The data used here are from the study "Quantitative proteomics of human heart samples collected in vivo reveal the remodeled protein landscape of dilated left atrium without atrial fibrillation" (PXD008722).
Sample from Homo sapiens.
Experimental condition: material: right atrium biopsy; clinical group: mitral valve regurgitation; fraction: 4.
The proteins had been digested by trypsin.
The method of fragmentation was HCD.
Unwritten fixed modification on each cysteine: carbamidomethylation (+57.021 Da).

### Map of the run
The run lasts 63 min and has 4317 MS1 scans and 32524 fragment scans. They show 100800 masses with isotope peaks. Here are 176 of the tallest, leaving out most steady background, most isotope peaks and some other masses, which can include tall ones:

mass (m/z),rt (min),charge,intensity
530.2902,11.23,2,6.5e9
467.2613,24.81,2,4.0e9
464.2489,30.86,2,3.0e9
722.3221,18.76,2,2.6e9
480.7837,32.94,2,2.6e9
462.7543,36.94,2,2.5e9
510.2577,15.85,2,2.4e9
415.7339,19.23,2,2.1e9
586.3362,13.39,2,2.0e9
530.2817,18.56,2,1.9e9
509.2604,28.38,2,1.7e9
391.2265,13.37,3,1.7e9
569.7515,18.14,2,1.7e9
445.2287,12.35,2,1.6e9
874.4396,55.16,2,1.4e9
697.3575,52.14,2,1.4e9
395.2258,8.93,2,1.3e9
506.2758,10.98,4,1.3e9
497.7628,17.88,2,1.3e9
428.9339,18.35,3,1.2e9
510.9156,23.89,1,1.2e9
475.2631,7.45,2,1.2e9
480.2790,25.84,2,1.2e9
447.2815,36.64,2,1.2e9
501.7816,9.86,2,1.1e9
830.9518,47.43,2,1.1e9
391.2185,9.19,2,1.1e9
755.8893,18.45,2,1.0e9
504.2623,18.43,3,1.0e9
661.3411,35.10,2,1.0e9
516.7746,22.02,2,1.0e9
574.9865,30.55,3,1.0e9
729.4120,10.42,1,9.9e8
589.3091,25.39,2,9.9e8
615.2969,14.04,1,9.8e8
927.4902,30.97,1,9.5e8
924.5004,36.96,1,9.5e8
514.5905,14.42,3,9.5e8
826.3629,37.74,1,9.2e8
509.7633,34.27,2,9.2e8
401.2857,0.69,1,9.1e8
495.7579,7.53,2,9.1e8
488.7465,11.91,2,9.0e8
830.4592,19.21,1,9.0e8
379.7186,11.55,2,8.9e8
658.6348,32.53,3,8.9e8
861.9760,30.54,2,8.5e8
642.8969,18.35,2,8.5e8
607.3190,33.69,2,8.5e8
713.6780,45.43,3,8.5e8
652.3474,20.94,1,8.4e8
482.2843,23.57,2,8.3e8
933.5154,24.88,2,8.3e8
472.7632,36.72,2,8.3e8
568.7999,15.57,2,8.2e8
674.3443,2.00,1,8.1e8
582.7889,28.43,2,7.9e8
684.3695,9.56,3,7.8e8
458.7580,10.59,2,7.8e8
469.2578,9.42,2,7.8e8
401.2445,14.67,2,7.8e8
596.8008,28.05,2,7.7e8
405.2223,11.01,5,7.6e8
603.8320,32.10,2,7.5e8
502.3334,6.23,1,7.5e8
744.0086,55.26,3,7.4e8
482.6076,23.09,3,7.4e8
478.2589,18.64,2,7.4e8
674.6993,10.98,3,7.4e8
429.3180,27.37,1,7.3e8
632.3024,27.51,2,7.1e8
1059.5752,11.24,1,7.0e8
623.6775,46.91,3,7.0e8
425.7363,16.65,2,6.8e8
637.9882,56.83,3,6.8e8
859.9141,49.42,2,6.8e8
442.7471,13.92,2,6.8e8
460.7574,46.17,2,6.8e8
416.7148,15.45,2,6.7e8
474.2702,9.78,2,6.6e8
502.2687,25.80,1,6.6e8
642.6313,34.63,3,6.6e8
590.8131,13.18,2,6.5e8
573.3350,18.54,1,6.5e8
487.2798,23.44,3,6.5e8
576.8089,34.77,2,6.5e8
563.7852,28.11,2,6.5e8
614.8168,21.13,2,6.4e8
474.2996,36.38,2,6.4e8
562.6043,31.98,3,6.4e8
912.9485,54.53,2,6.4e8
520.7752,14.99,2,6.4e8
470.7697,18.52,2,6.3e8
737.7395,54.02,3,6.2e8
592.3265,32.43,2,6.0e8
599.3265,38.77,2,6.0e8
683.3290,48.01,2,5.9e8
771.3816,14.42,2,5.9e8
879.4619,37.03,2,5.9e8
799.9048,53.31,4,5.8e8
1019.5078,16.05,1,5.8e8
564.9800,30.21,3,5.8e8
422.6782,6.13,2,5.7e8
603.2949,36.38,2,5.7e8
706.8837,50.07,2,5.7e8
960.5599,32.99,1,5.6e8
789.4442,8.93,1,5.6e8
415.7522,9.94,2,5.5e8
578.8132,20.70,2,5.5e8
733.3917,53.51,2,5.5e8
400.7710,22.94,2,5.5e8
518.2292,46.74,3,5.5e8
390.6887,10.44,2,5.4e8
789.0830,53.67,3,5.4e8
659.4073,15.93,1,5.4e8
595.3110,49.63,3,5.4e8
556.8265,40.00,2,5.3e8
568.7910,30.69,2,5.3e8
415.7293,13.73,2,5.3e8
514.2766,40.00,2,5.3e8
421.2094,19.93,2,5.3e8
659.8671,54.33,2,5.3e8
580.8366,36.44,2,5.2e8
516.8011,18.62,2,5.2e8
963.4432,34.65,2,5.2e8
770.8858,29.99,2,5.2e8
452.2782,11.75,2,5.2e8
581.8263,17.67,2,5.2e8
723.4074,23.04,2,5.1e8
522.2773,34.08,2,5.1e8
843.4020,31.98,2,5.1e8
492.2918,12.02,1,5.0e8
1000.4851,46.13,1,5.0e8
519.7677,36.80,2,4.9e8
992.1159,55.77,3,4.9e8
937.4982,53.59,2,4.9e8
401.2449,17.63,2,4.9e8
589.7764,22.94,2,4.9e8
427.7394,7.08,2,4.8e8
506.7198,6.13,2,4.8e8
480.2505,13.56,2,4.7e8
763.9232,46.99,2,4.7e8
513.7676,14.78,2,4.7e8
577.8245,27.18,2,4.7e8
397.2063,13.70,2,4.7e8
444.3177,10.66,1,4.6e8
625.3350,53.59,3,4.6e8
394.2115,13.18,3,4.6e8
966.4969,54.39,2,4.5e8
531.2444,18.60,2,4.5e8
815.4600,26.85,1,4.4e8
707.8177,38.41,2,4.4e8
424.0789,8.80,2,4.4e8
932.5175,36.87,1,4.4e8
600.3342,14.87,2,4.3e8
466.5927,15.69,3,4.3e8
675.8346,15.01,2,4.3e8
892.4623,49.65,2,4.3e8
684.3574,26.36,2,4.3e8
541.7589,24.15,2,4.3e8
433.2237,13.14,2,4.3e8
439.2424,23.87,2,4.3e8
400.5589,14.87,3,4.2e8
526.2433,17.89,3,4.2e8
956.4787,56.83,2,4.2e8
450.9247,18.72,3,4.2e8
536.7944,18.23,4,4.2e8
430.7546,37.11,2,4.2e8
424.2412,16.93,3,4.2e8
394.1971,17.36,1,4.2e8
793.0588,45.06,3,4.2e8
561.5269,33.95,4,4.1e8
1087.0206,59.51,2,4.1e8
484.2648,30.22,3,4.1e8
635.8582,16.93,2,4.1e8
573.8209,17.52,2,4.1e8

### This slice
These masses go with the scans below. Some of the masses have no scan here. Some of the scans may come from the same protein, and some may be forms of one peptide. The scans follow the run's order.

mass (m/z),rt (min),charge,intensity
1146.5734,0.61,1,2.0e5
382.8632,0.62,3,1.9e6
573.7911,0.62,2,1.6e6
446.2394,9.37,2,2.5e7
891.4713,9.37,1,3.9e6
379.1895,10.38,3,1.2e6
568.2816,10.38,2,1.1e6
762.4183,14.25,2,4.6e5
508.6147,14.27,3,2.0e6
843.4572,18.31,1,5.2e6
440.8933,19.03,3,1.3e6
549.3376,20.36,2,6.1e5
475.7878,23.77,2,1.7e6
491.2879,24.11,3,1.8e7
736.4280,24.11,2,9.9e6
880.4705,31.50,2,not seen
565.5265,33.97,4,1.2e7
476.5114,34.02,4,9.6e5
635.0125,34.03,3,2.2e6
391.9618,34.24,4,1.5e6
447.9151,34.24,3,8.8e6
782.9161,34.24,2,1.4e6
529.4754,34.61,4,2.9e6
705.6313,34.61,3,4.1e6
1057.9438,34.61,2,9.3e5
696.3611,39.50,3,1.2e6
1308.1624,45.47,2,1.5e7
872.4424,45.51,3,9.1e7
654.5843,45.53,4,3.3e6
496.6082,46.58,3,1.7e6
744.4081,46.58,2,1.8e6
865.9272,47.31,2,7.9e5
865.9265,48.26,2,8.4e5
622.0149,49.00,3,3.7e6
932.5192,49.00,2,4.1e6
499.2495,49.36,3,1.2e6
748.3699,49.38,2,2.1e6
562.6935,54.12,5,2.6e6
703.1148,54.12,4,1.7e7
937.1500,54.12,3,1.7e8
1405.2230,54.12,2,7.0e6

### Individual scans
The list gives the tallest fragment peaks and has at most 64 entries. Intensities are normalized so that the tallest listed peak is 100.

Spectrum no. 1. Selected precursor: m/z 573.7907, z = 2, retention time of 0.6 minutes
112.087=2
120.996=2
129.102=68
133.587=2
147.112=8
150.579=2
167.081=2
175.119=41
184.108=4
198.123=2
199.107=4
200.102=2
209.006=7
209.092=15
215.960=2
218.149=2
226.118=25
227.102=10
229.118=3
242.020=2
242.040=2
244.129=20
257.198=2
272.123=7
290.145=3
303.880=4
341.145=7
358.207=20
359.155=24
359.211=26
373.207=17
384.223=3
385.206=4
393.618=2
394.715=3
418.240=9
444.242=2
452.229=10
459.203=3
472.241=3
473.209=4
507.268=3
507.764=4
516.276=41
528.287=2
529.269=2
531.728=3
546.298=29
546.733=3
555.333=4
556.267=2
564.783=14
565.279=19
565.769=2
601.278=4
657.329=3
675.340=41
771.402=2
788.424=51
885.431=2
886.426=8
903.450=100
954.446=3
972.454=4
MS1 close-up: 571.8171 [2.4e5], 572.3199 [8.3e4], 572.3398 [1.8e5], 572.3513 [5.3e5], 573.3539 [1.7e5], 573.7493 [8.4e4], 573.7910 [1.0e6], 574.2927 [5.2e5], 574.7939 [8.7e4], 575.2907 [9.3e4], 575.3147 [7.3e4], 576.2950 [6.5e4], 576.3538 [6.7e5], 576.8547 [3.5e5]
Assignments:
112.087 → R-NH3 immonium
175.119 → y_1
226.118 → b_2-H2O
227.102 → b_2-NH3
229.118 → DL internal
244.129 → b_2
290.145 → y_2
341.145 → b_3-H2O
359.155 → b_3
394.715 → y_6^2+
418.240 → y_3
444.242 → a_4
452.229 → y_7^2+
472.241 → b_4
507.268 → y_8-H2O^2+
507.764 → y_8-NH3^2+
516.276 → y_8^2+
528.287 → y_4-H2O
529.269 → y_4-NH3
546.298 → y_4
564.783 → precursor-H2O^2+
565.279 → precursor-NH3^2+
601.278 → b_5
657.329 → y_5-H2O
675.340 → y_5
771.402 → y_6-NH3
788.424 → y_6
886.426 → y_7-NH3
903.450 → y_7
954.446 → b_8-H2O
972.454 → b_8
Top candidate: DKDLEQKDR
Estimated probability: 0.99
Protein: Microtubule-associated protein 1A (MAP1A, P78559)

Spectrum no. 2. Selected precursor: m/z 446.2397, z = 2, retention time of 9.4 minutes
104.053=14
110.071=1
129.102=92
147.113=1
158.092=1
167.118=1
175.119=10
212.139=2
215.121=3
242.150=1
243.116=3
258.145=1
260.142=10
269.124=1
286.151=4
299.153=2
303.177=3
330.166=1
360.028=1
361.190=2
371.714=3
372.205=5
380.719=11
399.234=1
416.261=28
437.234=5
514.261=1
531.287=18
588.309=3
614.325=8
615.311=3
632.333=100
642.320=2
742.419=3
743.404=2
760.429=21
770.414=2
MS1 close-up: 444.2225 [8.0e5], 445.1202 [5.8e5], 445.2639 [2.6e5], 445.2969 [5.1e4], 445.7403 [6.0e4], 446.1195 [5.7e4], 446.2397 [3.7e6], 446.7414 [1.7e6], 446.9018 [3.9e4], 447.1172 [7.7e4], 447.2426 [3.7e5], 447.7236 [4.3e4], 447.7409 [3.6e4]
Assignments:
104.053 → M immonium
158.092 → y_1-NH3
175.119 → y_1
242.150 → IQ internal
243.116 → b_2-NH3
260.142 → b_2
286.151 → y_2-NH3
303.177 → y_2
330.166 → TDI internal
361.190 → b_3
371.714 → y_6-H2O^2+
372.205 → y_6-NH3^2+
380.719 → y_6^2+
399.234 → y_3-NH3
416.261 → y_3
437.234 → precursor-H2O^2+
514.261 → y_4-NH3
531.287 → y_4
614.325 → y_5-H2O
615.311 → y_5-NH3
632.333 → y_5
742.419 → y_6-H2O
743.404 → y_6-NH3
760.429 → y_6
Top candidate: MKTDIQR
Estimated probability: 0.99
Protein: ATP-dependent 6-phosphofructokinase, liver type (PFKL, P17858)

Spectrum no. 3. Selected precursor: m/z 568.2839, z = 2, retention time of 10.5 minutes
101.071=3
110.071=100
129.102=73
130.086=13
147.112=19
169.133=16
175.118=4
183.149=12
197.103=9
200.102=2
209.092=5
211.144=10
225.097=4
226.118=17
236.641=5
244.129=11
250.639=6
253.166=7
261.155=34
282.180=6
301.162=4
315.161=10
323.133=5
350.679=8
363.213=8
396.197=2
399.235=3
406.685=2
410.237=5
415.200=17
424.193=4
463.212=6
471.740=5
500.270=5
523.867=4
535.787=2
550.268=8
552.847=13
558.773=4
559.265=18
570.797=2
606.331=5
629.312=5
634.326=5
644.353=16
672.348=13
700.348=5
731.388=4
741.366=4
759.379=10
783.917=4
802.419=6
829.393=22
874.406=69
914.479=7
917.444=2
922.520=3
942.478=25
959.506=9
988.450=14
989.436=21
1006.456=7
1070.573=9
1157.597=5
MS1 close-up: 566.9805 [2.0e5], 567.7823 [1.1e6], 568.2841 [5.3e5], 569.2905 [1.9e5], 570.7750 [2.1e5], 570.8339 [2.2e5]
Assignments:
129.102 → y_1-H2O
130.086 → y_1-NH3
147.112 → y_1
244.129 → y_2-NH3
253.166 → b_2-NH3
261.155 → y_2
399.235 → b_3
463.212 → y_4
558.773 → precursor-H2O^2+
559.265 → b_4
644.353 → a_5
672.348 → b_5
731.388 → a_6
741.366 → b_6-H2O
759.379 → b_6
874.406 → b_7
988.450 → b_8
Top candidate: IRECISDNK with an M+1 precursor
Estimated probability: 0.99
Protein: Microtubule-actin cross-linking factor 1, isoforms 1/2/3/4/5 (MACF1, Q9UPN3)

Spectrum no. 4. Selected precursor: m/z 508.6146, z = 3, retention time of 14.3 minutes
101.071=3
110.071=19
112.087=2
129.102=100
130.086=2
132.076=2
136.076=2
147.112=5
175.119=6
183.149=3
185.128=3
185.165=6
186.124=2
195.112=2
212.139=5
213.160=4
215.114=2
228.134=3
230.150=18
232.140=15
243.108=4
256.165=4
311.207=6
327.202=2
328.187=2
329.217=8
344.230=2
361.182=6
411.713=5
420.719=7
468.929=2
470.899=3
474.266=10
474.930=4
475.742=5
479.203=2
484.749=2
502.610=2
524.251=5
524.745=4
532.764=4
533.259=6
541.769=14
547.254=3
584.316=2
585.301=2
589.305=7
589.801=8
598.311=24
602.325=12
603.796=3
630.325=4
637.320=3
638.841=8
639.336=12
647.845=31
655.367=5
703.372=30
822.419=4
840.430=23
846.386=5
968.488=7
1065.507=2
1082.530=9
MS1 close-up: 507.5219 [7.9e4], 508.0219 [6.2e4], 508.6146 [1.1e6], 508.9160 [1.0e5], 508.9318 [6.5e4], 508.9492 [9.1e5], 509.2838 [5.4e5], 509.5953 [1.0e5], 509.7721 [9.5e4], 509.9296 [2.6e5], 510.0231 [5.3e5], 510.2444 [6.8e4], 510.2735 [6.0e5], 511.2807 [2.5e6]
Assignments:
101.071 → Q immonium
110.071 → H immonium
112.087 → R-NH3 immonium
175.119 → y_1
185.165 → VL-CO internal
212.139 → b_2-H2O
213.160 → VL internal
215.114 → y_2-NH3
228.134 → LN internal
230.150 → b_2
232.140 → y_2
243.108 → NQ internal
311.207 → b_3-H2O
327.202 → VLN internal
329.217 → b_3
361.182 → y_3
411.713 → y_7-H2O^2+
420.719 → y_7^2+
474.266 → y_4
474.930 → y_12^3+
475.742 → y_8-H2O^2+
484.749 → y_8^2+
502.610 → precursor-H2O^3+
532.764 → y_9-H2O^2+
533.259 → y_9-NH3^2+
541.769 → y_9^2+
584.316 → y_5-H2O
585.301 → y_5-NH3
589.305 → y_10-H2O^2+
589.801 → y_10-NH3^2+
598.311 → y_10^2+
602.325 → y_5
638.841 → y_11-H2O^2+
639.336 → y_11-NH3^2+
647.845 → y_11^2+
703.372 → y_6
822.419 → y_7-H2O
840.430 → y_7
968.488 → y_8
1065.507 → y_9-NH3
1082.530 → y_9
Top candidate: TKVLNQHTQLEGR
Estimated probability: 0.99
Protein: Microtubule-actin cross-linking factor 1, isoforms 1/2/3/4/5 (MACF1, Q9UPN3)

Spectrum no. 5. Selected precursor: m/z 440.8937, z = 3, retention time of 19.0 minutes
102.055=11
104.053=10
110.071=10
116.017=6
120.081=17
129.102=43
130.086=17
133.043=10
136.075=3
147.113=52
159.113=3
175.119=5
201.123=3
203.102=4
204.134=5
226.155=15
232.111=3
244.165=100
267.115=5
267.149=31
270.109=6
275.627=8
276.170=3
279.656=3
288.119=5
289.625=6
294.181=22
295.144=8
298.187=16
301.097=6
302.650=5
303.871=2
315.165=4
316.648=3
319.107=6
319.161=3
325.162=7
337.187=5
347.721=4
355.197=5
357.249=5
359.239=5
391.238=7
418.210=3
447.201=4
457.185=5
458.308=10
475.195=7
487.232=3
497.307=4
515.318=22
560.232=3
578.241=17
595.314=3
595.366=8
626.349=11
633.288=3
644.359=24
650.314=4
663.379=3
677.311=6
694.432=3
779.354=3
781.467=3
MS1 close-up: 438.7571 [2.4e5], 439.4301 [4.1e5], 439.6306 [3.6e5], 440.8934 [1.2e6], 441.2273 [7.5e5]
Assignments:
102.055 → E immonium
104.053 → M immonium
129.102 → y_1-H2O
130.086 → y_1-NH3
133.043 → C(cam) immonium
147.113 → y_1
226.155 → y_2-H2O
244.165 → y_2
270.109 → EGT-H2O internal
288.119 → EGT internal
289.625 → b_5^2+
301.097 → GTC-H2O internal
319.107 → GTC internal
357.249 → y_3
418.210 → b_4
447.201 → KGTC internal
497.307 → y_5-H2O
515.318 → y_5
560.232 → b_5-H2O
578.241 → b_5
595.314 → y_11^2+
626.349 → y_6-H2O
644.359 → y_6
677.311 → b_6
Top candidate: MKGTCVEGTIPK
Estimated probability: 0.99
Protein: Ubiquitin carboxyl-terminal hydrolase 7 (USP7, Q93009)

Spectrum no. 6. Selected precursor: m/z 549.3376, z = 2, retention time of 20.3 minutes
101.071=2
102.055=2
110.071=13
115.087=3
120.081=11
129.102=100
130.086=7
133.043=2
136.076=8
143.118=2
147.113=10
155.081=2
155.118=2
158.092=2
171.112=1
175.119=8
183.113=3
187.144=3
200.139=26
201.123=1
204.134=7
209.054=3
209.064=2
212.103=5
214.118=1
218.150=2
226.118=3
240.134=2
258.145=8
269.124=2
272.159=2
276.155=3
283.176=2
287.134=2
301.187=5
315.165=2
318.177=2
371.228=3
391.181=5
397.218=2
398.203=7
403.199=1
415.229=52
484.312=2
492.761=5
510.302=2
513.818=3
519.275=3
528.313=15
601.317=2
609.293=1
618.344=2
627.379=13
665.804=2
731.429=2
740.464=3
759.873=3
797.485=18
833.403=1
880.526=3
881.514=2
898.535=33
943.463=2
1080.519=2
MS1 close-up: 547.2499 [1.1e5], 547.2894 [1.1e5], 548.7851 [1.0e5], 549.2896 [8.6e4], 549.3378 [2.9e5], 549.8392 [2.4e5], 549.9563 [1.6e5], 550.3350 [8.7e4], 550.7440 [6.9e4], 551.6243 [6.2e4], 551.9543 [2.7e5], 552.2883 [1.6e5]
Assignments:
129.102 → y_1-H2O
130.086 → y_1-NH3
143.118 → GI-CO internal
147.113 → y_1
171.112 → GI internal
183.113 → b_2-NH3
200.139 → b_2
204.134 → y_2
212.103 → PN internal
269.124 → PNG internal
272.159 → TGI internal
283.176 → b_3-H2O
301.187 → b_3
318.177 → y_3
371.228 → TGIV internal
397.218 → y_4-H2O
398.203 → y_4-NH3
415.229 → y_4
513.818 → y_10^2+
528.313 → y_5
627.379 → y_6
740.464 → y_7
797.485 → y_8
880.526 → y_9-H2O
881.514 → y_9-NH3
898.535 → y_9
Top candidate: AKTGIVLPNGK
Estimated probability: 0.99
Protein: Microtubule-associated protein 1A (MAP1A, P78559)
Likely also present: ATNKYGTDHTSATLIVKDEK, 4+, precursor 548.79. Ions: y_2 276.155, b_3 287.134, y_3 391.181, y_4 519.275, y_5 618.344, y_6 731.429

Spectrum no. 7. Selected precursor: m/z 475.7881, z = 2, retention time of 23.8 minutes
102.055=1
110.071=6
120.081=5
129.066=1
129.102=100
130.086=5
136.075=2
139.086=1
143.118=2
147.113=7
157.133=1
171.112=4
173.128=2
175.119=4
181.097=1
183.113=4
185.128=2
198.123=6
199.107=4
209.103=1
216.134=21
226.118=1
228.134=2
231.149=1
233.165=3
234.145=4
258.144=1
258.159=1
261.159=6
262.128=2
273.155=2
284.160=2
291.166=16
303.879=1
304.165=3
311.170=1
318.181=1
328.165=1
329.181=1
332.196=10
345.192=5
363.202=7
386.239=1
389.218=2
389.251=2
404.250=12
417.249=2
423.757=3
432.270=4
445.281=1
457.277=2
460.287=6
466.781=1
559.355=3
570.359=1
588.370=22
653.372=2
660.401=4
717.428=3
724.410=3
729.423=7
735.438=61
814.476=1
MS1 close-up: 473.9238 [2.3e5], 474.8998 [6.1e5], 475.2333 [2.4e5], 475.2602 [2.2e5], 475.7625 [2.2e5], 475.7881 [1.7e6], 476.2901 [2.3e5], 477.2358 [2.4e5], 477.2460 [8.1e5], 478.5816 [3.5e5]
Assignments:
120.081 → F immonium
129.102 → y_1-H2O
130.086 → y_1-NH3
143.118 → LG-CO internal
147.113 → y_1
157.133 → LA-CO internal
171.112 → LG internal
185.128 → LA internal
198.123 → b_2-H2O
199.107 → b_2-NH3
216.134 → b_2
233.165 → FL-CO internal
234.145 → y_2
258.144 → LGS internal
261.159 → FL internal
273.155 → y_3-H2O
291.166 → y_3
329.181 → ALGS internal
332.196 → FLA internal
345.192 → b_3-H2O
363.202 → b_3
386.239 → y_4-H2O
389.251 → KFL internal
404.250 → y_4
423.757 → y_8-NH3^2+
432.270 → y_8^2+
445.281 → FLAL internal
457.277 → y_5-H2O
460.287 → KFLA internal
466.781 → precursor-H2O^2+
570.359 → y_6-H2O
588.370 → y_6
660.401 → b_6
717.428 → b_7
735.438 → y_7
Top candidate: SKFLALGSK
Estimated probability: 0.99
Protein: Protein 4.1 (EPB41, P11171)

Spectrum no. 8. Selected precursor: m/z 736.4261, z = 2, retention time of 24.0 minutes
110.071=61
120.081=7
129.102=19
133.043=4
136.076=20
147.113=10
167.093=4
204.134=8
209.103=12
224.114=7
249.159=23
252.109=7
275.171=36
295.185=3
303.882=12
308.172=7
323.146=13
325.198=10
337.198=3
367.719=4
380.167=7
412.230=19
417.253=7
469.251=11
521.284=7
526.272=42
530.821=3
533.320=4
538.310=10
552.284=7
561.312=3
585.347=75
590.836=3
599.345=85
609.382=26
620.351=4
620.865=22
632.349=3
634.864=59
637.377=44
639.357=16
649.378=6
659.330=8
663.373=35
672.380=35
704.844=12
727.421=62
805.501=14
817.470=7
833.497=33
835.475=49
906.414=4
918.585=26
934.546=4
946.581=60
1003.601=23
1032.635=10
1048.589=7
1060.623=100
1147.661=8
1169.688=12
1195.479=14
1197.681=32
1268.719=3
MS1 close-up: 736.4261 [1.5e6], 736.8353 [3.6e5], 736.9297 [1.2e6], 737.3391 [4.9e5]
Assignments:
110.071 → H immonium
129.102 → y_1-H2O
147.113 → y_1
204.134 → y_2
209.103 → HA internal
252.109 → GGH internal
275.171 → y_3
308.172 → b_3-NH3
323.146 → GGHA internal
325.198 → b_3
367.719 → b_7^2+
412.230 → y_4
417.253 → b_8^2+
469.251 → y_5
521.284 → b_5-NH3
526.272 → y_6
530.821 → b_11^2+
538.310 → b_5
561.312 → PVIGGH internal
590.836 → b_12-NH3^2+
599.345 → b_12^2+
609.382 → a_6
620.351 → b_6-NH3
634.864 → b_13^2+
637.377 → b_6
639.357 → y_7
663.373 → b_14^2+
727.421 → precursor-H2O^2+
805.501 → a_8
833.497 → b_8
835.475 → y_9
918.585 → a_9
934.546 → y_10
946.581 → b_9
1003.601 → b_10
1032.635 → a_11
1048.589 → y_11
1060.623 → b_11
1147.661 → y_12
1169.688 → a_12
1197.681 → b_12
1268.719 → b_13
Top candidate: PARVNVPVIGGHAGK
Estimated probability: 0.99
Protein: Malate dehydrogenase, mitochondrial (MDH2, P40926)

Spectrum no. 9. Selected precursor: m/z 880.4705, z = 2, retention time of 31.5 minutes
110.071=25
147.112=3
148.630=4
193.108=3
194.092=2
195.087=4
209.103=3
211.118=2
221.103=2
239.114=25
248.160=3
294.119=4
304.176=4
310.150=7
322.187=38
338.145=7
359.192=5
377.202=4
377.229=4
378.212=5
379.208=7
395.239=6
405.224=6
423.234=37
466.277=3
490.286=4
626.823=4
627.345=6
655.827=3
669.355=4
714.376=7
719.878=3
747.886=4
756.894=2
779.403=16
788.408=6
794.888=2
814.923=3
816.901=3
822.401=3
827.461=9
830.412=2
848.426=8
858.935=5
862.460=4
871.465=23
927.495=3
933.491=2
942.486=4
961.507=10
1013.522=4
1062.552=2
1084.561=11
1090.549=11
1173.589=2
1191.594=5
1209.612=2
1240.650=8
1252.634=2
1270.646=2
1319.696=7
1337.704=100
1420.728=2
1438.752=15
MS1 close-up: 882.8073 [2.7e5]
Assignments:
110.071 → H immonium
147.112 → y_1
209.103 → AH internal
211.118 → HT-CO internal
221.103 → HT-H2O internal
239.114 → HT internal
248.160 → y_2
304.176 → b_3-H2O
310.150 → AHT internal
322.187 → b_3
359.192 → y_3-H2O
377.202 → y_3
395.239 → a_4
405.224 → b_4-H2O
423.234 → b_4
490.286 → y_4
626.823 → b_13-H2O^2+
627.345 → y_5
669.355 → y_13^2+
714.376 → y_6
719.878 → y_14^2+
747.886 → b_15-H2O^2+
756.894 → b_15^2+
779.403 → y_15-H2O^2+
788.408 → y_15^2+
814.923 → y_16-H2O^2+
827.461 → y_7
871.465 → precursor-H2O^2+
942.486 → y_8
1013.522 → y_9
1084.561 → y_10
1240.650 → y_12
1252.634 → b_13-H2O
1270.646 → b_13
1319.696 → y_13-H2O
1337.704 → y_13
1420.728 → y_14-H2O
1438.752 → y_14
Top candidate: IAHTPGVAADLSHIETK
Estimated probability: 0.99
Protein: Malate dehydrogenase, mitochondrial (MDH2, P40926)

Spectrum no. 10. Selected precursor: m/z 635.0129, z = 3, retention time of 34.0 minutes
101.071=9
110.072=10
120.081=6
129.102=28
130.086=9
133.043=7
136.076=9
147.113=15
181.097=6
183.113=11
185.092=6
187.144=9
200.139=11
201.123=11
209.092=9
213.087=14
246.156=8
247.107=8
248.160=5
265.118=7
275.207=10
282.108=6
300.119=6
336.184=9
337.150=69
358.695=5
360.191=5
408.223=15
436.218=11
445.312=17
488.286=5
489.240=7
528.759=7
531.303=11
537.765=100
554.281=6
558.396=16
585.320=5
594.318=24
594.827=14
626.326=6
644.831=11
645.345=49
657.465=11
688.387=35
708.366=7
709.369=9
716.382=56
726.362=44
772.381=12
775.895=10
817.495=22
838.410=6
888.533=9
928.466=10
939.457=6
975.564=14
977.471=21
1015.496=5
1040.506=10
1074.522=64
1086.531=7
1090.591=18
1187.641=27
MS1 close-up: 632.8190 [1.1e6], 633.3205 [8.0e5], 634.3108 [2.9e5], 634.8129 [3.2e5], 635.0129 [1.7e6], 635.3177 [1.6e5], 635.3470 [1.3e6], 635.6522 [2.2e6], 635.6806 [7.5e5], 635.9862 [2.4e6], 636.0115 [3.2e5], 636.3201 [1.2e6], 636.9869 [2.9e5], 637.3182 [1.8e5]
Assignments:
120.081 → F immonium
129.102 → y_1-H2O
130.086 → y_1-NH3
133.043 → C(cam) immonium
147.113 → y_1
275.207 → y_2
282.108 → PDS-H2O internal
300.119 → PDS internal
358.695 → b_7^2+
445.312 → y_4
488.286 → y_9^2+
531.303 → b_5
558.396 → y_5
585.320 → y_11-H2O^2+
645.345 → b_6
657.465 → y_6
688.387 → a_7
716.382 → b_7
817.495 → y_7
888.533 → y_8
928.466 → b_9
975.564 → y_9
1015.496 → b_10
1086.531 → b_11
1090.591 → y_10
1187.641 → y_11
Top candidate: GRVFANAPDSACVIGLKK
Estimated probability: 0.99
Protein: ATP-dependent 6-phosphofructokinase, liver type (PFKL, P17858)

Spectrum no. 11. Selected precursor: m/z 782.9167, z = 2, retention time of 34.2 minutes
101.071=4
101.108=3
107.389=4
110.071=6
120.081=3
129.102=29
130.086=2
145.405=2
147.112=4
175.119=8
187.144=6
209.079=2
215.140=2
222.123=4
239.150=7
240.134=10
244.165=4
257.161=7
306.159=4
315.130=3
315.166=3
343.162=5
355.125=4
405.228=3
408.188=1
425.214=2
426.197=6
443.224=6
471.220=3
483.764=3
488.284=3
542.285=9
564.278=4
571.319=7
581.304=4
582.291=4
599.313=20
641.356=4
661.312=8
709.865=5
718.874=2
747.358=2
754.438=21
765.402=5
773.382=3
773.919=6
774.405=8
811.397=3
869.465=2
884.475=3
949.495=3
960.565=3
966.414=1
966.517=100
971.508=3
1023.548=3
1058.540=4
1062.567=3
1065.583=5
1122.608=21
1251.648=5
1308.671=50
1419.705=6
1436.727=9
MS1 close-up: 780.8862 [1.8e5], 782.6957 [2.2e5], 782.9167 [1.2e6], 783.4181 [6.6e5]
Assignments:
101.071 → Q immonium
101.108 → a_1
110.071 → H immonium
175.119 → y_1
239.150 → b_2-H2O
240.134 → b_2-NH3
257.161 → b_2
306.159 → y_2
315.130 → QGE internal
343.162 → GEGV internal
405.228 → y_3
425.214 → b_4-H2O
426.197 → b_4-NH3
443.224 → b_4
483.764 → y_8^2+
542.285 → y_4
571.319 → a_6
581.304 → b_6-H2O
582.291 → b_6-NH3
599.313 → b_6
641.356 → y_5
709.865 → y_13-H2O^2+
718.874 → y_13^2+
754.438 → y_6
773.919 → precursor-H2O^2+
774.405 → precursor-NH3^2+
811.397 → b_8
869.465 → y_7
949.495 → y_8-NH3
966.517 → y_8
1023.548 → b_10
1065.583 → y_9
1122.608 → y_10
1251.648 → y_11
1308.671 → y_12
1419.705 → y_13-NH3
1436.727 → y_13
Top candidate: KQGEGVPDLVHVMR
Estimated probability: 0.99
Protein: Protein phosphatase 1A (PPM1A, P35813)

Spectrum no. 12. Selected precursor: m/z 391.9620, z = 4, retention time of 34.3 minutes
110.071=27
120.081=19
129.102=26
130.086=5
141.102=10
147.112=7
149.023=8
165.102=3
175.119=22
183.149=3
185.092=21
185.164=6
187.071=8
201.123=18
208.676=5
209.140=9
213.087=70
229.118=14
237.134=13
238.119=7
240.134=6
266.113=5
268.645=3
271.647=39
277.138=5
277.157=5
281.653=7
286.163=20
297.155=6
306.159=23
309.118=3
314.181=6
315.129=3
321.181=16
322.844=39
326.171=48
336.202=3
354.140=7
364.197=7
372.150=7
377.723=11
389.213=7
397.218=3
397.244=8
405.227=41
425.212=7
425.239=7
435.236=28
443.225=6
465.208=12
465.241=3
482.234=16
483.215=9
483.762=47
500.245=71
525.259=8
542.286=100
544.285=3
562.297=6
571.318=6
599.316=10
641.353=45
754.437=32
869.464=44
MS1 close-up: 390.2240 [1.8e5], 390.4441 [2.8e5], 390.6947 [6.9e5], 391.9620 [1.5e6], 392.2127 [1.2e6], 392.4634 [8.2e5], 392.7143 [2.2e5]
Same neutral mass as scan 11, in a different charge state and at about the same time. Shared peaks include that scan's y_1, y_2, y_3, y_4, y_5, y_6, y_7 and y_8^2+.
Assignments:
110.071 → H immonium
120.081 → b_2-H2O^2+
175.119 → y_1
185.092 → PD-CO internal
187.071 → GE internal
201.123 → DL-CO internal
209.140 → VH-CO internal
213.087 → PD internal
229.118 → DL internal
237.134 → VH internal
240.134 → b_2-NH3
271.647 → y_4^2+
297.155 → b_3-NH3
306.159 → y_2
314.181 → b_3
315.129 → QGE internal
321.181 → y_5^2+
322.844 → y_8^3+
326.171 → PDL internal
336.202 → VHV internal
372.150 → QGEG internal
377.723 → y_6^2+
405.227 → y_3
425.212 → b_4-H2O
425.239 → VPDL internal
435.236 → y_7^2+
443.225 → b_4
482.234 → b_5-H2O
483.215 → b_5-NH3
483.762 → y_8^2+
500.245 → b_5
525.259 → y_4-NH3
542.286 → y_4
562.297 → PDLVH internal
571.318 → a_6
599.316 → b_6
641.353 → y_5
754.437 → y_6
869.464 → y_7
Top candidate: KQGEGVPDLVHVMR
Estimated probability: 0.99
Protein: Protein phosphatase 1A (PPM1A, P35813)

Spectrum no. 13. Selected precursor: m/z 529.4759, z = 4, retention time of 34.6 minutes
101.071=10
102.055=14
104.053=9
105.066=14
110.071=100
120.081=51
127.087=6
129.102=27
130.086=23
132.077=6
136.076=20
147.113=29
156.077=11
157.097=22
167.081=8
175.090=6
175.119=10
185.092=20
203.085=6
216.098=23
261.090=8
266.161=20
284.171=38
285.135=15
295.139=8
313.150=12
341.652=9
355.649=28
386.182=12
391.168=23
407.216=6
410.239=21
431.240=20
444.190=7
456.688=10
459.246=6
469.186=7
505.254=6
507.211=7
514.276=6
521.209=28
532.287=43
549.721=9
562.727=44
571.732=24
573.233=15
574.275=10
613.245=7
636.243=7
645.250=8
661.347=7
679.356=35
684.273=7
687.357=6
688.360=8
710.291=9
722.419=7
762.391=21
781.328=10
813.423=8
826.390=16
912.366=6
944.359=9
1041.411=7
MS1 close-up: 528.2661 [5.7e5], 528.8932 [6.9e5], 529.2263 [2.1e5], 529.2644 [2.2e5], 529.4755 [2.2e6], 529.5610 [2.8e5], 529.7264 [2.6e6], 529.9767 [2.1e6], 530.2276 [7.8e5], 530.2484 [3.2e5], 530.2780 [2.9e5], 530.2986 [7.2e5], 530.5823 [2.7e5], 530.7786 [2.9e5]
Assignments:
101.071 → Q immonium
102.055 → E immonium
104.053 → M immonium
110.071 → H immonium
120.081 → F immonium
129.102 → y_1-H2O
130.086 → y_1-NH3
147.113 → y_1
157.097 → a_2
167.081 → b_2-H2O
175.090 → AM-CO internal
185.092 → b_2
203.085 → AM internal
216.098 → SQ internal
261.090 → ME internal
266.161 → y_2-H2O
284.171 → y_2
285.135 → FH internal
295.139 → b_3-H2O
313.150 → b_3
355.649 → b_6^2+
386.182 → TFH internal
391.168 → b_7^2+
431.240 → y_3
444.190 → b_4
456.688 → b_8^2+
469.186 → MEHA internal
514.276 → y_4-H2O
521.209 → b_9^2+
532.287 → y_4
562.727 → b_10-H2O^2+
571.732 → b_10^2+
573.233 → b_5
636.243 → b_11-H2O^2+
645.250 → b_11^2+
661.347 → y_5-H2O
679.356 → y_5
710.291 → b_6
762.391 → y_6-CH4SO
781.328 → b_7
826.390 → y_6
912.366 → b_8
1041.411 → b_9
Top candidate: PSQMEHAMETM(+15.99)M(+15.99)FTFHK
Estimated probability: 0.99
Protein: Protein S100-A10 (S100A10, P60903)

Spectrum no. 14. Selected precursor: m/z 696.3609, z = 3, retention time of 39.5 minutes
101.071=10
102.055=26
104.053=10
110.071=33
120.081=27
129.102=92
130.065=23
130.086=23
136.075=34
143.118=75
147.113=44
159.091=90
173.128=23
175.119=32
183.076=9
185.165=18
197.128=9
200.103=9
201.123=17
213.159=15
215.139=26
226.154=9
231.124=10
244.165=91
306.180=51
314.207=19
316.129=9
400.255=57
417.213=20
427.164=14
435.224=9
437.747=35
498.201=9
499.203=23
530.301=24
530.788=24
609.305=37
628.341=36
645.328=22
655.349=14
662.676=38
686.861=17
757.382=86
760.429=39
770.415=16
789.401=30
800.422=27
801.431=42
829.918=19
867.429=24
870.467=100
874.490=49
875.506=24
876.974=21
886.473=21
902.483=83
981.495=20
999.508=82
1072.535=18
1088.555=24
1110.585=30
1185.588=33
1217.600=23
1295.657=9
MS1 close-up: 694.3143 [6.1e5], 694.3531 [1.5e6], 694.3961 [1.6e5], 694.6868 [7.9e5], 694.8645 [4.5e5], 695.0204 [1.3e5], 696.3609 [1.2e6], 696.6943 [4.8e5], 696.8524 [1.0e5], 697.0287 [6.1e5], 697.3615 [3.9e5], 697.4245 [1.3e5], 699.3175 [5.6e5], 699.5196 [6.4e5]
Assignments:
102.055 → E immonium
120.081 → F immonium
129.102 → y_1-H2O
130.086 → y_1-NH3
147.113 → y_1
159.091 → W immonium
400.255 → y_4
609.305 → b_10^2+
628.341 → y_6
757.382 → y_7
789.401 → b_7
870.467 → y_8
874.490 → a_8
902.483 → b_8
981.495 → y_9-H2O
999.508 → y_9
1088.555 → b_9
1185.588 → y_10
1217.600 → b_10
Top candidate: RKGFNEGLWEIENNPGVK
Estimated probability: 0.90
Protein: Hepatoma-derived growth factor-related protein 3 (HDGFL3, Q9Y3E1)

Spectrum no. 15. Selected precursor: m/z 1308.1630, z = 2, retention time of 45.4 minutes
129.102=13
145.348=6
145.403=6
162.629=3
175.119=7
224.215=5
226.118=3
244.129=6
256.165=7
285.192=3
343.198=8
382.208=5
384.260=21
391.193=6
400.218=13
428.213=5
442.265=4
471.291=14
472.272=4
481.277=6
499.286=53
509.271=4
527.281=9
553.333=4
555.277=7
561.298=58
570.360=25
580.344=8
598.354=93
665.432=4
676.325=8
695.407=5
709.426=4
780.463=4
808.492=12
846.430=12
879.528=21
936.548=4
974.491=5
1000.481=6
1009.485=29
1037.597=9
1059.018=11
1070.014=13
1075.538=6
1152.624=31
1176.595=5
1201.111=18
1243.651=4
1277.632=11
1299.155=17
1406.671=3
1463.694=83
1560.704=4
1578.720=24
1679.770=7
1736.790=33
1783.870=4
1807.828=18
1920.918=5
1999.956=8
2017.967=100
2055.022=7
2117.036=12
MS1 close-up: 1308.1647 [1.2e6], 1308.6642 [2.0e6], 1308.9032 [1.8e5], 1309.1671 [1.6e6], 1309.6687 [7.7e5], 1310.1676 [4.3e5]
Assignments:
175.119 → y_1
244.129 → DK internal
256.165 → GVV internal
285.192 → KGV internal
343.198 → b_3
382.208 → b_4-H2O
384.260 → KGVV internal
391.193 → y_3
400.218 → b_4
471.291 → a_5
481.277 → b_5-H2O
499.286 → b_5
555.277 → PLAGTD internal
561.298 → y_5
570.360 → a_6
580.344 → b_6-H2O
598.354 → b_6
676.325 → y_6
695.407 → b_7
808.492 → b_8
846.430 → y_8
879.528 → b_9
936.548 → b_10
974.491 → y_9
1000.481 → y_20-H2O^2+
1009.485 → y_20^2+
1037.597 → b_11
1059.018 → y_21^2+
1075.538 → y_10
1152.624 → b_12
1201.111 → y_24^2+
1277.632 → y_12
1299.155 → precursor-H2O^2+
1406.671 → y_13
1463.694 → y_14
1560.704 → y_15-H2O
1578.720 → y_15
1679.770 → y_16
1736.790 → y_17
1807.828 → y_18
1920.918 → y_19
1999.956 → y_20-H2O
2017.967 → y_20
2055.022 → b_21
2117.036 → y_21
Top candidate: VDKGVVPLAGTDGETTTQGLDGLSER
Estimated probability: 0.99
Protein: Fructose-bisphosphate aldolase C (ALDOC, P09972)

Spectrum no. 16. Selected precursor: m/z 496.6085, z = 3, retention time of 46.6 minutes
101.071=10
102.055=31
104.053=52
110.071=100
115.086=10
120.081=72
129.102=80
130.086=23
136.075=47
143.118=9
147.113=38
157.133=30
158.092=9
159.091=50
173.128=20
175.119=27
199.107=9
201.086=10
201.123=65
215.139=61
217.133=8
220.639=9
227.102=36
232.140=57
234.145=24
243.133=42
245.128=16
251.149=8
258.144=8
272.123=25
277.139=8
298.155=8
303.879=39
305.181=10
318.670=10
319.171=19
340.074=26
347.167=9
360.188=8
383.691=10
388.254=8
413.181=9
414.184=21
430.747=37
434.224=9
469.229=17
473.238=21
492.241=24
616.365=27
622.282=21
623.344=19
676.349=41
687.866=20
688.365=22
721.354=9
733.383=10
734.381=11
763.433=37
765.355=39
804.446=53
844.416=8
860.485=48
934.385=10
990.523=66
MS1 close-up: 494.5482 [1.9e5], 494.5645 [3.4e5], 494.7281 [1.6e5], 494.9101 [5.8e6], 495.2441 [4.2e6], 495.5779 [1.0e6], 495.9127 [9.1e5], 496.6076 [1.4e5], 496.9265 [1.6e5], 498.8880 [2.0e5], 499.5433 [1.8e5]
Assignments:
102.055 → E immonium
129.102 → y_1-H2O
130.086 → y_1-NH3
147.113 → y_1
159.091 → W immonium
215.139 → a_2
234.145 → y_2
243.133 → b_2
272.123 → EAA internal
305.181 → y_3
434.224 → y_4
623.344 → y_11^2+
676.349 → y_6
687.866 → y_12^2+
688.365 → y_12^2+ 13C
804.446 → y_7
990.523 → y_8
Top candidate: IEAAIWKEIEASK
Estimated probability: 0.99
Protein: Large ribosomal subunit protein bL19m (MRPL19, P49406)

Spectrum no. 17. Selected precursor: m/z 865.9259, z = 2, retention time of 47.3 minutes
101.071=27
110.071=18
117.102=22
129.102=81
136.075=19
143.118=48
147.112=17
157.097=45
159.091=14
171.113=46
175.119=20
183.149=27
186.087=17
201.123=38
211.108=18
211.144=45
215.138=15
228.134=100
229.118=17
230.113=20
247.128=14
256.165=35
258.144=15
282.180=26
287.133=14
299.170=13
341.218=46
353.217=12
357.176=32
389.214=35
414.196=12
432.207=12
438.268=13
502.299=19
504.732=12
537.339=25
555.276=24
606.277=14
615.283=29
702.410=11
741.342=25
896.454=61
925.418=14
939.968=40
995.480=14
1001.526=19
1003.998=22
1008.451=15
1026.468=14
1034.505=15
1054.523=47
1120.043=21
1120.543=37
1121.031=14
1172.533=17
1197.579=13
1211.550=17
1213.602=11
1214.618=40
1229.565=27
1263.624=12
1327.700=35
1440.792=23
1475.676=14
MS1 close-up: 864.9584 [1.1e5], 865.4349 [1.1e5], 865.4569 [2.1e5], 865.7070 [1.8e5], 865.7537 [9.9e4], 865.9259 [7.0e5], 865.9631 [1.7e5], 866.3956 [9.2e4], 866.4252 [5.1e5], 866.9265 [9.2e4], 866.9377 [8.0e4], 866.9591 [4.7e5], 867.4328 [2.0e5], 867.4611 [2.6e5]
Assignments:
101.071 → Q immonium
129.102 → a_2
157.097 → b_2
229.118 → y_2-H2O
247.128 → y_2
256.165 → b_3
353.217 → b_4
414.196 → y_4-H2O
432.207 → y_4
537.339 → b_6
1475.676 → y_15
Top candidate: GVVPLAGTDGETTTQGLD
Estimated probability: 0.85
Not ruled out: something unlisted, 0.15
Protein: Fructose-bisphosphate aldolase C (ALDOC, P09972)

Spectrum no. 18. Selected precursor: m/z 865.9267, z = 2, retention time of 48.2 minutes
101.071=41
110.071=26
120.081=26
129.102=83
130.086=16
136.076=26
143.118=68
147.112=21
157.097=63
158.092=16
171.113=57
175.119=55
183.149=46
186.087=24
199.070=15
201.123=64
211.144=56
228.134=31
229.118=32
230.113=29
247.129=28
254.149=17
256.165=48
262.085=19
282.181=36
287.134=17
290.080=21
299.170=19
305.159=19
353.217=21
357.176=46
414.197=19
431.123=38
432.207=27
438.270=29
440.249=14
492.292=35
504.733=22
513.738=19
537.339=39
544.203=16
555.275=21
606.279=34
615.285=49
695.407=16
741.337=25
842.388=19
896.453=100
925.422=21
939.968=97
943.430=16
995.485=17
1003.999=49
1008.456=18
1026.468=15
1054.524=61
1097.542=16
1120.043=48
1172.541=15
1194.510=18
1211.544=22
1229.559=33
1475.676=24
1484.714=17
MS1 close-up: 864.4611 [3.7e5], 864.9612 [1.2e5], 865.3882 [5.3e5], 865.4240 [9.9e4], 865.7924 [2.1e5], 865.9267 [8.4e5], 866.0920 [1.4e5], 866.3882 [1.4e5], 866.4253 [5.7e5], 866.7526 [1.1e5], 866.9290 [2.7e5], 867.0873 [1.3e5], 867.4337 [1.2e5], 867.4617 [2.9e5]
Same precursor as scan 17. Recurring here: that scan's b_2, b_3, b_4, b_6, y_2, y_4 and y_15.
Assignments:
101.071 → Q immonium
129.102 → a_2
157.097 → b_2
229.118 → y_2-H2O
230.113 → AGT internal
247.129 → y_2
256.165 → b_3
282.181 → PLA internal
287.134 → TQG internal
299.170 → QGL internal
353.217 → b_4
414.197 → y_4-H2O
432.207 → y_4
440.249 → PLAGT internal
537.339 → b_6
555.275 → PLAGTD internal
695.407 → b_8
1097.542 → b_12
1194.510 → y_12
1475.676 → y_15
1484.714 → b_16
Top candidate: GVVPLAGTDGETTTQGLD
Estimated probability: 0.90
Protein: Fructose-bisphosphate aldolase C (ALDOC, P09972)

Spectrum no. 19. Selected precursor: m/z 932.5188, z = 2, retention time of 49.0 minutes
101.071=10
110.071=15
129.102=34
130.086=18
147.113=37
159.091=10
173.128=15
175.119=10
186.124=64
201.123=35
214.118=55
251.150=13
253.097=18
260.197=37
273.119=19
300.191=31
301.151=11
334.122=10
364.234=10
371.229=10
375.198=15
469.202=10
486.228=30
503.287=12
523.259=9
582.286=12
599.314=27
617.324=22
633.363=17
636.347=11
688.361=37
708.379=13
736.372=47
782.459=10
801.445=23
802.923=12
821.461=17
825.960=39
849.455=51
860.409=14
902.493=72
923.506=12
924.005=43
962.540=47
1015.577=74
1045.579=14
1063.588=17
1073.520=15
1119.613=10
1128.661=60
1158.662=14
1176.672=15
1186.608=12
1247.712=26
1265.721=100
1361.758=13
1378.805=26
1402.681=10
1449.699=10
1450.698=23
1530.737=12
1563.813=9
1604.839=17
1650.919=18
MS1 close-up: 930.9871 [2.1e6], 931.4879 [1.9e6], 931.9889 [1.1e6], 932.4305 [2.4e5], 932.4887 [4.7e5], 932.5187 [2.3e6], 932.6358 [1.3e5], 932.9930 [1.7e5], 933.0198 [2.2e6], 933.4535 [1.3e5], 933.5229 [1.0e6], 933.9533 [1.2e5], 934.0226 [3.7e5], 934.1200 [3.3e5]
Assignments:
101.071 → Q immonium
110.071 → H immonium
129.102 → y_1-H2O
130.086 → y_1-NH3
147.113 → y_1
186.124 → a_2
214.118 → b_2
251.150 → IH internal
260.197 → y_2
273.119 → SGQ internal
301.151 → b_3
364.234 → IHL internal
371.229 → y_3-H2O
469.202 → b_5-NH3
486.228 → b_5
503.287 → y_4
582.286 → b_6-NH3
599.314 → b_6
617.324 → y_5
633.363 → y_11^2+
688.361 → y_6
708.379 → a_7
736.372 → b_7
801.445 → y_7
802.923 → b_15^2+
821.461 → a_8
825.960 → y_15^2+
849.455 → b_8
902.493 → y_8
923.506 → precursor-H2O^2+
924.005 → precursor-NH3^2+
962.540 → b_9
1015.577 → y_9
1045.579 → b_10-H2O
1063.588 → b_10
1128.661 → y_10
1158.662 → b_11-H2O
1176.672 → b_11
1247.712 → b_12
1265.721 → y_11
1361.758 → b_13
1378.805 → y_12
1604.839 → b_15
1650.919 → y_15
Top candidate: NVSGQIHLITLANNELK
Estimated probability: 0.99
Protein: Leucine-rich repeat-containing protein 20 (LRRC20, Q8TCA0)

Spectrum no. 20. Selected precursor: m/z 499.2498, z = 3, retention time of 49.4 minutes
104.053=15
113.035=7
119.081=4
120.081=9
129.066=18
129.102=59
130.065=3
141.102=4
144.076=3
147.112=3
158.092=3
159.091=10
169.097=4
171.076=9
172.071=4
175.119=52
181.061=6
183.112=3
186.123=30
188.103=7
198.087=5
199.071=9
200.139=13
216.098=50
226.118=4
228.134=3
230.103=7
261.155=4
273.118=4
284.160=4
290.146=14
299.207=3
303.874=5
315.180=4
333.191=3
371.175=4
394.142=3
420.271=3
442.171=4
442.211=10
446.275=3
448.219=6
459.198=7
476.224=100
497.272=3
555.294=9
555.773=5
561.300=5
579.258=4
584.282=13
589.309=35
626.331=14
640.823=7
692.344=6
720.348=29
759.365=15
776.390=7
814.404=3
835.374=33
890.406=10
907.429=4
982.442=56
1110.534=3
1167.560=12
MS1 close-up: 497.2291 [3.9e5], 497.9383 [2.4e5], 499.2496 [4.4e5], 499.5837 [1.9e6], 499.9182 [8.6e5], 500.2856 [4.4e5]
Assignments:
104.053 → M immonium
120.081 → F immonium
158.092 → y_1-NH3
159.091 → W immonium
175.119 → y_1
186.123 → GK internal
188.103 → a_2
198.087 → b_2-H2O
199.071 → b_2-NH3
200.139 → NI-CO internal
216.098 → b_2
228.134 → NI internal
230.103 → y_3-NH3^2+
273.118 → y_2-NH3
290.146 → y_2
299.207 → IGK internal
333.191 → GKF internal
394.142 → FDM internal
446.275 → IGKF internal
448.219 → GKFD internal
459.198 → y_3-NH3
476.224 → y_3
497.272 → b_5-NH3
555.773 → y_8^2+
584.282 → y_9^2+
589.309 → y_4
640.823 → y_10^2+
720.348 → y_5
759.365 → b_7-NH3
776.390 → b_7
835.374 → y_6
890.406 → b_8-NH3
907.429 → b_8
982.442 → y_7
1110.534 → y_8
1167.560 → y_9
Top candidate: TNIGKFDMIWDR
Estimated probability: 0.99
Protein: Thiopurine S-methyltransferase (TPMT, P51580)

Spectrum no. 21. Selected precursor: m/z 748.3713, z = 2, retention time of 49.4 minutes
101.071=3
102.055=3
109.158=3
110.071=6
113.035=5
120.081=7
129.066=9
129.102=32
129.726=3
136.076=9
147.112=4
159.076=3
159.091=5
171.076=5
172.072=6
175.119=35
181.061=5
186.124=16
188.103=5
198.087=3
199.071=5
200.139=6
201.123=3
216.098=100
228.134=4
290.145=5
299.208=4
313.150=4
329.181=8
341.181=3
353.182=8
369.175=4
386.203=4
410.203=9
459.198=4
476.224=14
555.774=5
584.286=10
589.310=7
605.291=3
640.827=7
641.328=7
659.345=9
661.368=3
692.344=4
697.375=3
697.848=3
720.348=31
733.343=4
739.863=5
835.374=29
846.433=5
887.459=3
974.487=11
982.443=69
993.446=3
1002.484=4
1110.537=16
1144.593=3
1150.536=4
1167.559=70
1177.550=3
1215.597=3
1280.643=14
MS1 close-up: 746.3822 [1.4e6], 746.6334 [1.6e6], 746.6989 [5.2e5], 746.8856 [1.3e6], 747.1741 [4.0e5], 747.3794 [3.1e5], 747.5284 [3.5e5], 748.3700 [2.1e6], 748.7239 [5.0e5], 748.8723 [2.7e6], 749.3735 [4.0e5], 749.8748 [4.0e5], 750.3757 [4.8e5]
The same neutral mass as scan 20, at another charge and at about the same time. Recurring here: scan 20's y_5, y_6, y_7, y_8, y_8^2+, y_9, y_9^2+ and y_10^2+.
Assignments:
120.081 → F immonium
159.091 → W immonium
175.119 → y_1
186.124 → GK internal
188.103 → a_2
198.087 → b_2-H2O
199.071 → b_2-NH3
200.139 → NI-CO internal
216.098 → b_2
228.134 → NI internal
290.145 → y_2
299.208 → IGK internal
329.181 → b_3
369.175 → b_4-NH3
386.203 → b_4
459.198 → y_3-NH3
476.224 → y_3
555.774 → y_8^2+
584.286 → y_9^2+
589.310 → y_4
640.827 → y_10^2+
641.328 → y_10^2+ 13C
661.368 → b_6
697.848 → y_11^2+
720.348 → y_5
739.863 → precursor-NH3^2+
835.374 → y_6
982.443 → y_7
1110.537 → y_8
1150.536 → y_9-NH3
1167.559 → y_9
1280.643 → y_10
Top candidate: TNIGKFDMIWDR
Estimated probability: 0.99
Protein: Thiopurine S-methyltransferase (TPMT, P51580)

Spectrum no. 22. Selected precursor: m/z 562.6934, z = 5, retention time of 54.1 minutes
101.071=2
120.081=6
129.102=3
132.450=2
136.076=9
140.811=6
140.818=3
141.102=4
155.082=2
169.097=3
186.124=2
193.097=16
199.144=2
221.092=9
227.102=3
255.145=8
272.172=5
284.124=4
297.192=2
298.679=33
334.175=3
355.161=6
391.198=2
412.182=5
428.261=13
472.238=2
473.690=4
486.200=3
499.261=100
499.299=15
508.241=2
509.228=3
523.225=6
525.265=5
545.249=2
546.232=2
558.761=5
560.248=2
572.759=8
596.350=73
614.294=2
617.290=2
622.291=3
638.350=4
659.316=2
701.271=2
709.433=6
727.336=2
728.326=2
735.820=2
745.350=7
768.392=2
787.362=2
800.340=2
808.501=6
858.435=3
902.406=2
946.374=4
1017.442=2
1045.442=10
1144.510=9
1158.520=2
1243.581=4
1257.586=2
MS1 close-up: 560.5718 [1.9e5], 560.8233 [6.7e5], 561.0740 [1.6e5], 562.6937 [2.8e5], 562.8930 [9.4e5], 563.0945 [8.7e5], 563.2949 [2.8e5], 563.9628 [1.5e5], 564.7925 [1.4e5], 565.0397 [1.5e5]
Assignments:
101.071 → Q immonium
136.076 → Y immonium
141.102 → PA-CO internal
155.082 → GP internal
169.097 → PA internal
186.124 → y_3^2+
193.097 → a_2
199.144 → VV internal
221.092 → b_2
227.102 → PE internal
255.145 → y_2-NH3
272.172 → y_2
284.124 → GPE internal
298.679 → y_6^2+
334.175 → b_3
355.161 → PEQ internal
391.198 → b_4
412.182 → GPEQ internal
428.261 → y_4
486.200 → LPDC internal
499.299 → y_5
596.350 → y_6
614.294 → PDCLK internal
617.290 → b_6
709.433 → y_7
727.336 → b_7-H2O
728.326 → b_7-NH3
745.350 → b_7
808.501 → y_8
858.435 → b_8
902.406 → b_16^2+
Top candidate: GYLGPEQLPDCLKGCDVVVIPAGVPR
Estimated probability: 0.99
Protein: Malate dehydrogenase, mitochondrial (MDH2, P40926)

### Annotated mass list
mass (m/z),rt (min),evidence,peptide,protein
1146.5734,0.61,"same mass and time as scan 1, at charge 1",DKDLEQKDR,MAP1A
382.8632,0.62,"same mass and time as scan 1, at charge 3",DKDLEQKDR,MAP1A
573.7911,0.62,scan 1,DKDLEQKDR,MAP1A
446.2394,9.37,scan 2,MKTDIQR,PFKL
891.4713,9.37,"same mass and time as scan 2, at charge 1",MKTDIQR,PFKL
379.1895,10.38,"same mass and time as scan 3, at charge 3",IRECISDNK with an M+1 precursor,MACF1
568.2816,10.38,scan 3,IRECISDNK with an M+1 precursor,MACF1
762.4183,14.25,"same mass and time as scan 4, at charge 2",TKVLNQHTQLEGR,MACF1
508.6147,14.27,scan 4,TKVLNQHTQLEGR,MACF1
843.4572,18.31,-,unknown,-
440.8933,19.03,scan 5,MKGTCVEGTIPK,USP7
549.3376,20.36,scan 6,AKTGIVLPNGK,MAP1A
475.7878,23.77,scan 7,SKFLALGSK,EPB41
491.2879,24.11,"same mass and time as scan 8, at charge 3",PARVNVPVIGGHAGK,MDH2
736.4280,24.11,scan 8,PARVNVPVIGGHAGK,MDH2
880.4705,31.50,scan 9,IAHTPGVAADLSHIETK,MDH2
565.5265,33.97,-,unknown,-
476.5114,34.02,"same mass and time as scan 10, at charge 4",GRVFANAPDSACVIGLKK,PFKL
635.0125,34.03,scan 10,GRVFANAPDSACVIGLKK,PFKL
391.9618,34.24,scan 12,KQGEGVPDLVHVMR,PPM1A
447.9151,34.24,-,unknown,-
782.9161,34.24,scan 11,KQGEGVPDLVHVMR,PPM1A
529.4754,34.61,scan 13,PSQMEHAMETM(+15.99)M(+15.99)FTFHK,S100A10
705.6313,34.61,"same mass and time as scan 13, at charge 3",PSQMEHAMETM(+15.99)M(+15.99)FTFHK,S100A10
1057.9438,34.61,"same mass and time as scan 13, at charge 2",PSQMEHAMETM(+15.99)M(+15.99)FTFHK,S100A10
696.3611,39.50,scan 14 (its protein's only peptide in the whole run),RKGFNEGLWEIENNPGVK,HDGFL3 (rests on one peptide)
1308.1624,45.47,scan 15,VDKGVVPLAGTDGETTTQGLDGLSER,ALDOC
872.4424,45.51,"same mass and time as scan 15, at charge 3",VDKGVVPLAGTDGETTTQGLDGLSER,ALDOC
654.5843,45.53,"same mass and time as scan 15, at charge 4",VDKGVVPLAGTDGETTTQGLDGLSER,ALDOC
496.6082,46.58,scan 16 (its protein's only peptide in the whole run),IEAAIWKEIEASK,MRPL19 (rests on one peptide)
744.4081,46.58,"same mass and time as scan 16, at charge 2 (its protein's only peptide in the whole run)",IEAAIWKEIEASK,MRPL19 (rests on one peptide)
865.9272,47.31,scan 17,GVVPLAGTDGETTTQGLD,ALDOC
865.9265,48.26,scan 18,GVVPLAGTDGETTTQGLD,ALDOC
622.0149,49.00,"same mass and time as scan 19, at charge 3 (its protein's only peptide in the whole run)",NVSGQIHLITLANNELK,LRRC20 (rests on one peptide)
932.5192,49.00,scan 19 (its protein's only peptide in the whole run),NVSGQIHLITLANNELK,LRRC20 (rests on one peptide)
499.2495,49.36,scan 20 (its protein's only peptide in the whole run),TNIGKFDMIWDR,TPMT (rests on one peptide)
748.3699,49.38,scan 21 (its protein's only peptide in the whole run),TNIGKFDMIWDR,TPMT (rests on one peptide)
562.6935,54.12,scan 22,GYLGPEQLPDCLKGCDVVVIPAGVPR,MDH2
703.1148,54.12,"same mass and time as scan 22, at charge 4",GYLGPEQLPDCLKGCDVVVIPAGVPR,MDH2
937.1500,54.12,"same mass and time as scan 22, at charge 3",GYLGPEQLPDCLKGCDVVVIPAGVPR,MDH2
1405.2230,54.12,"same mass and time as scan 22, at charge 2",GYLGPEQLPDCLKGCDVVVIPAGVPR,MDH2

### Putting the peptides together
- Scans 1 and 6: 2 peptides of Microtubule-associated protein 1A (MAP1A, P78559). These scans cover residues 225-235 and 1475-1483 of its 2803 residues.
- Scans 2 and 10: 2 peptides of ATP-dependent 6-phosphofructokinase, liver type (PFKL, P17858). These scans cover residues 615-621 and 697-714 of its 780 residues.
- Scans 3 and 4: 2 peptides of Microtubule-actin cross-linking factor 1, isoforms 1/2/3/4/5 (MACF1, Q9UPN3). These scans cover residues 3483-3495 and 5927-5935 of its 7388 residues.
- Scans 8, 9 and 22: 3 peptides of Malate dehydrogenase, mitochondrial (MDH2, P40926). These scans cover residues 58-74, 79-104 and 189-203 of its 338 residues.
- Scans 15, 17 and 18: 2 peptides of Fructose-bisphosphate aldolase C (ALDOC, P09972). These scans cover residues 109-134 of its 364 residues.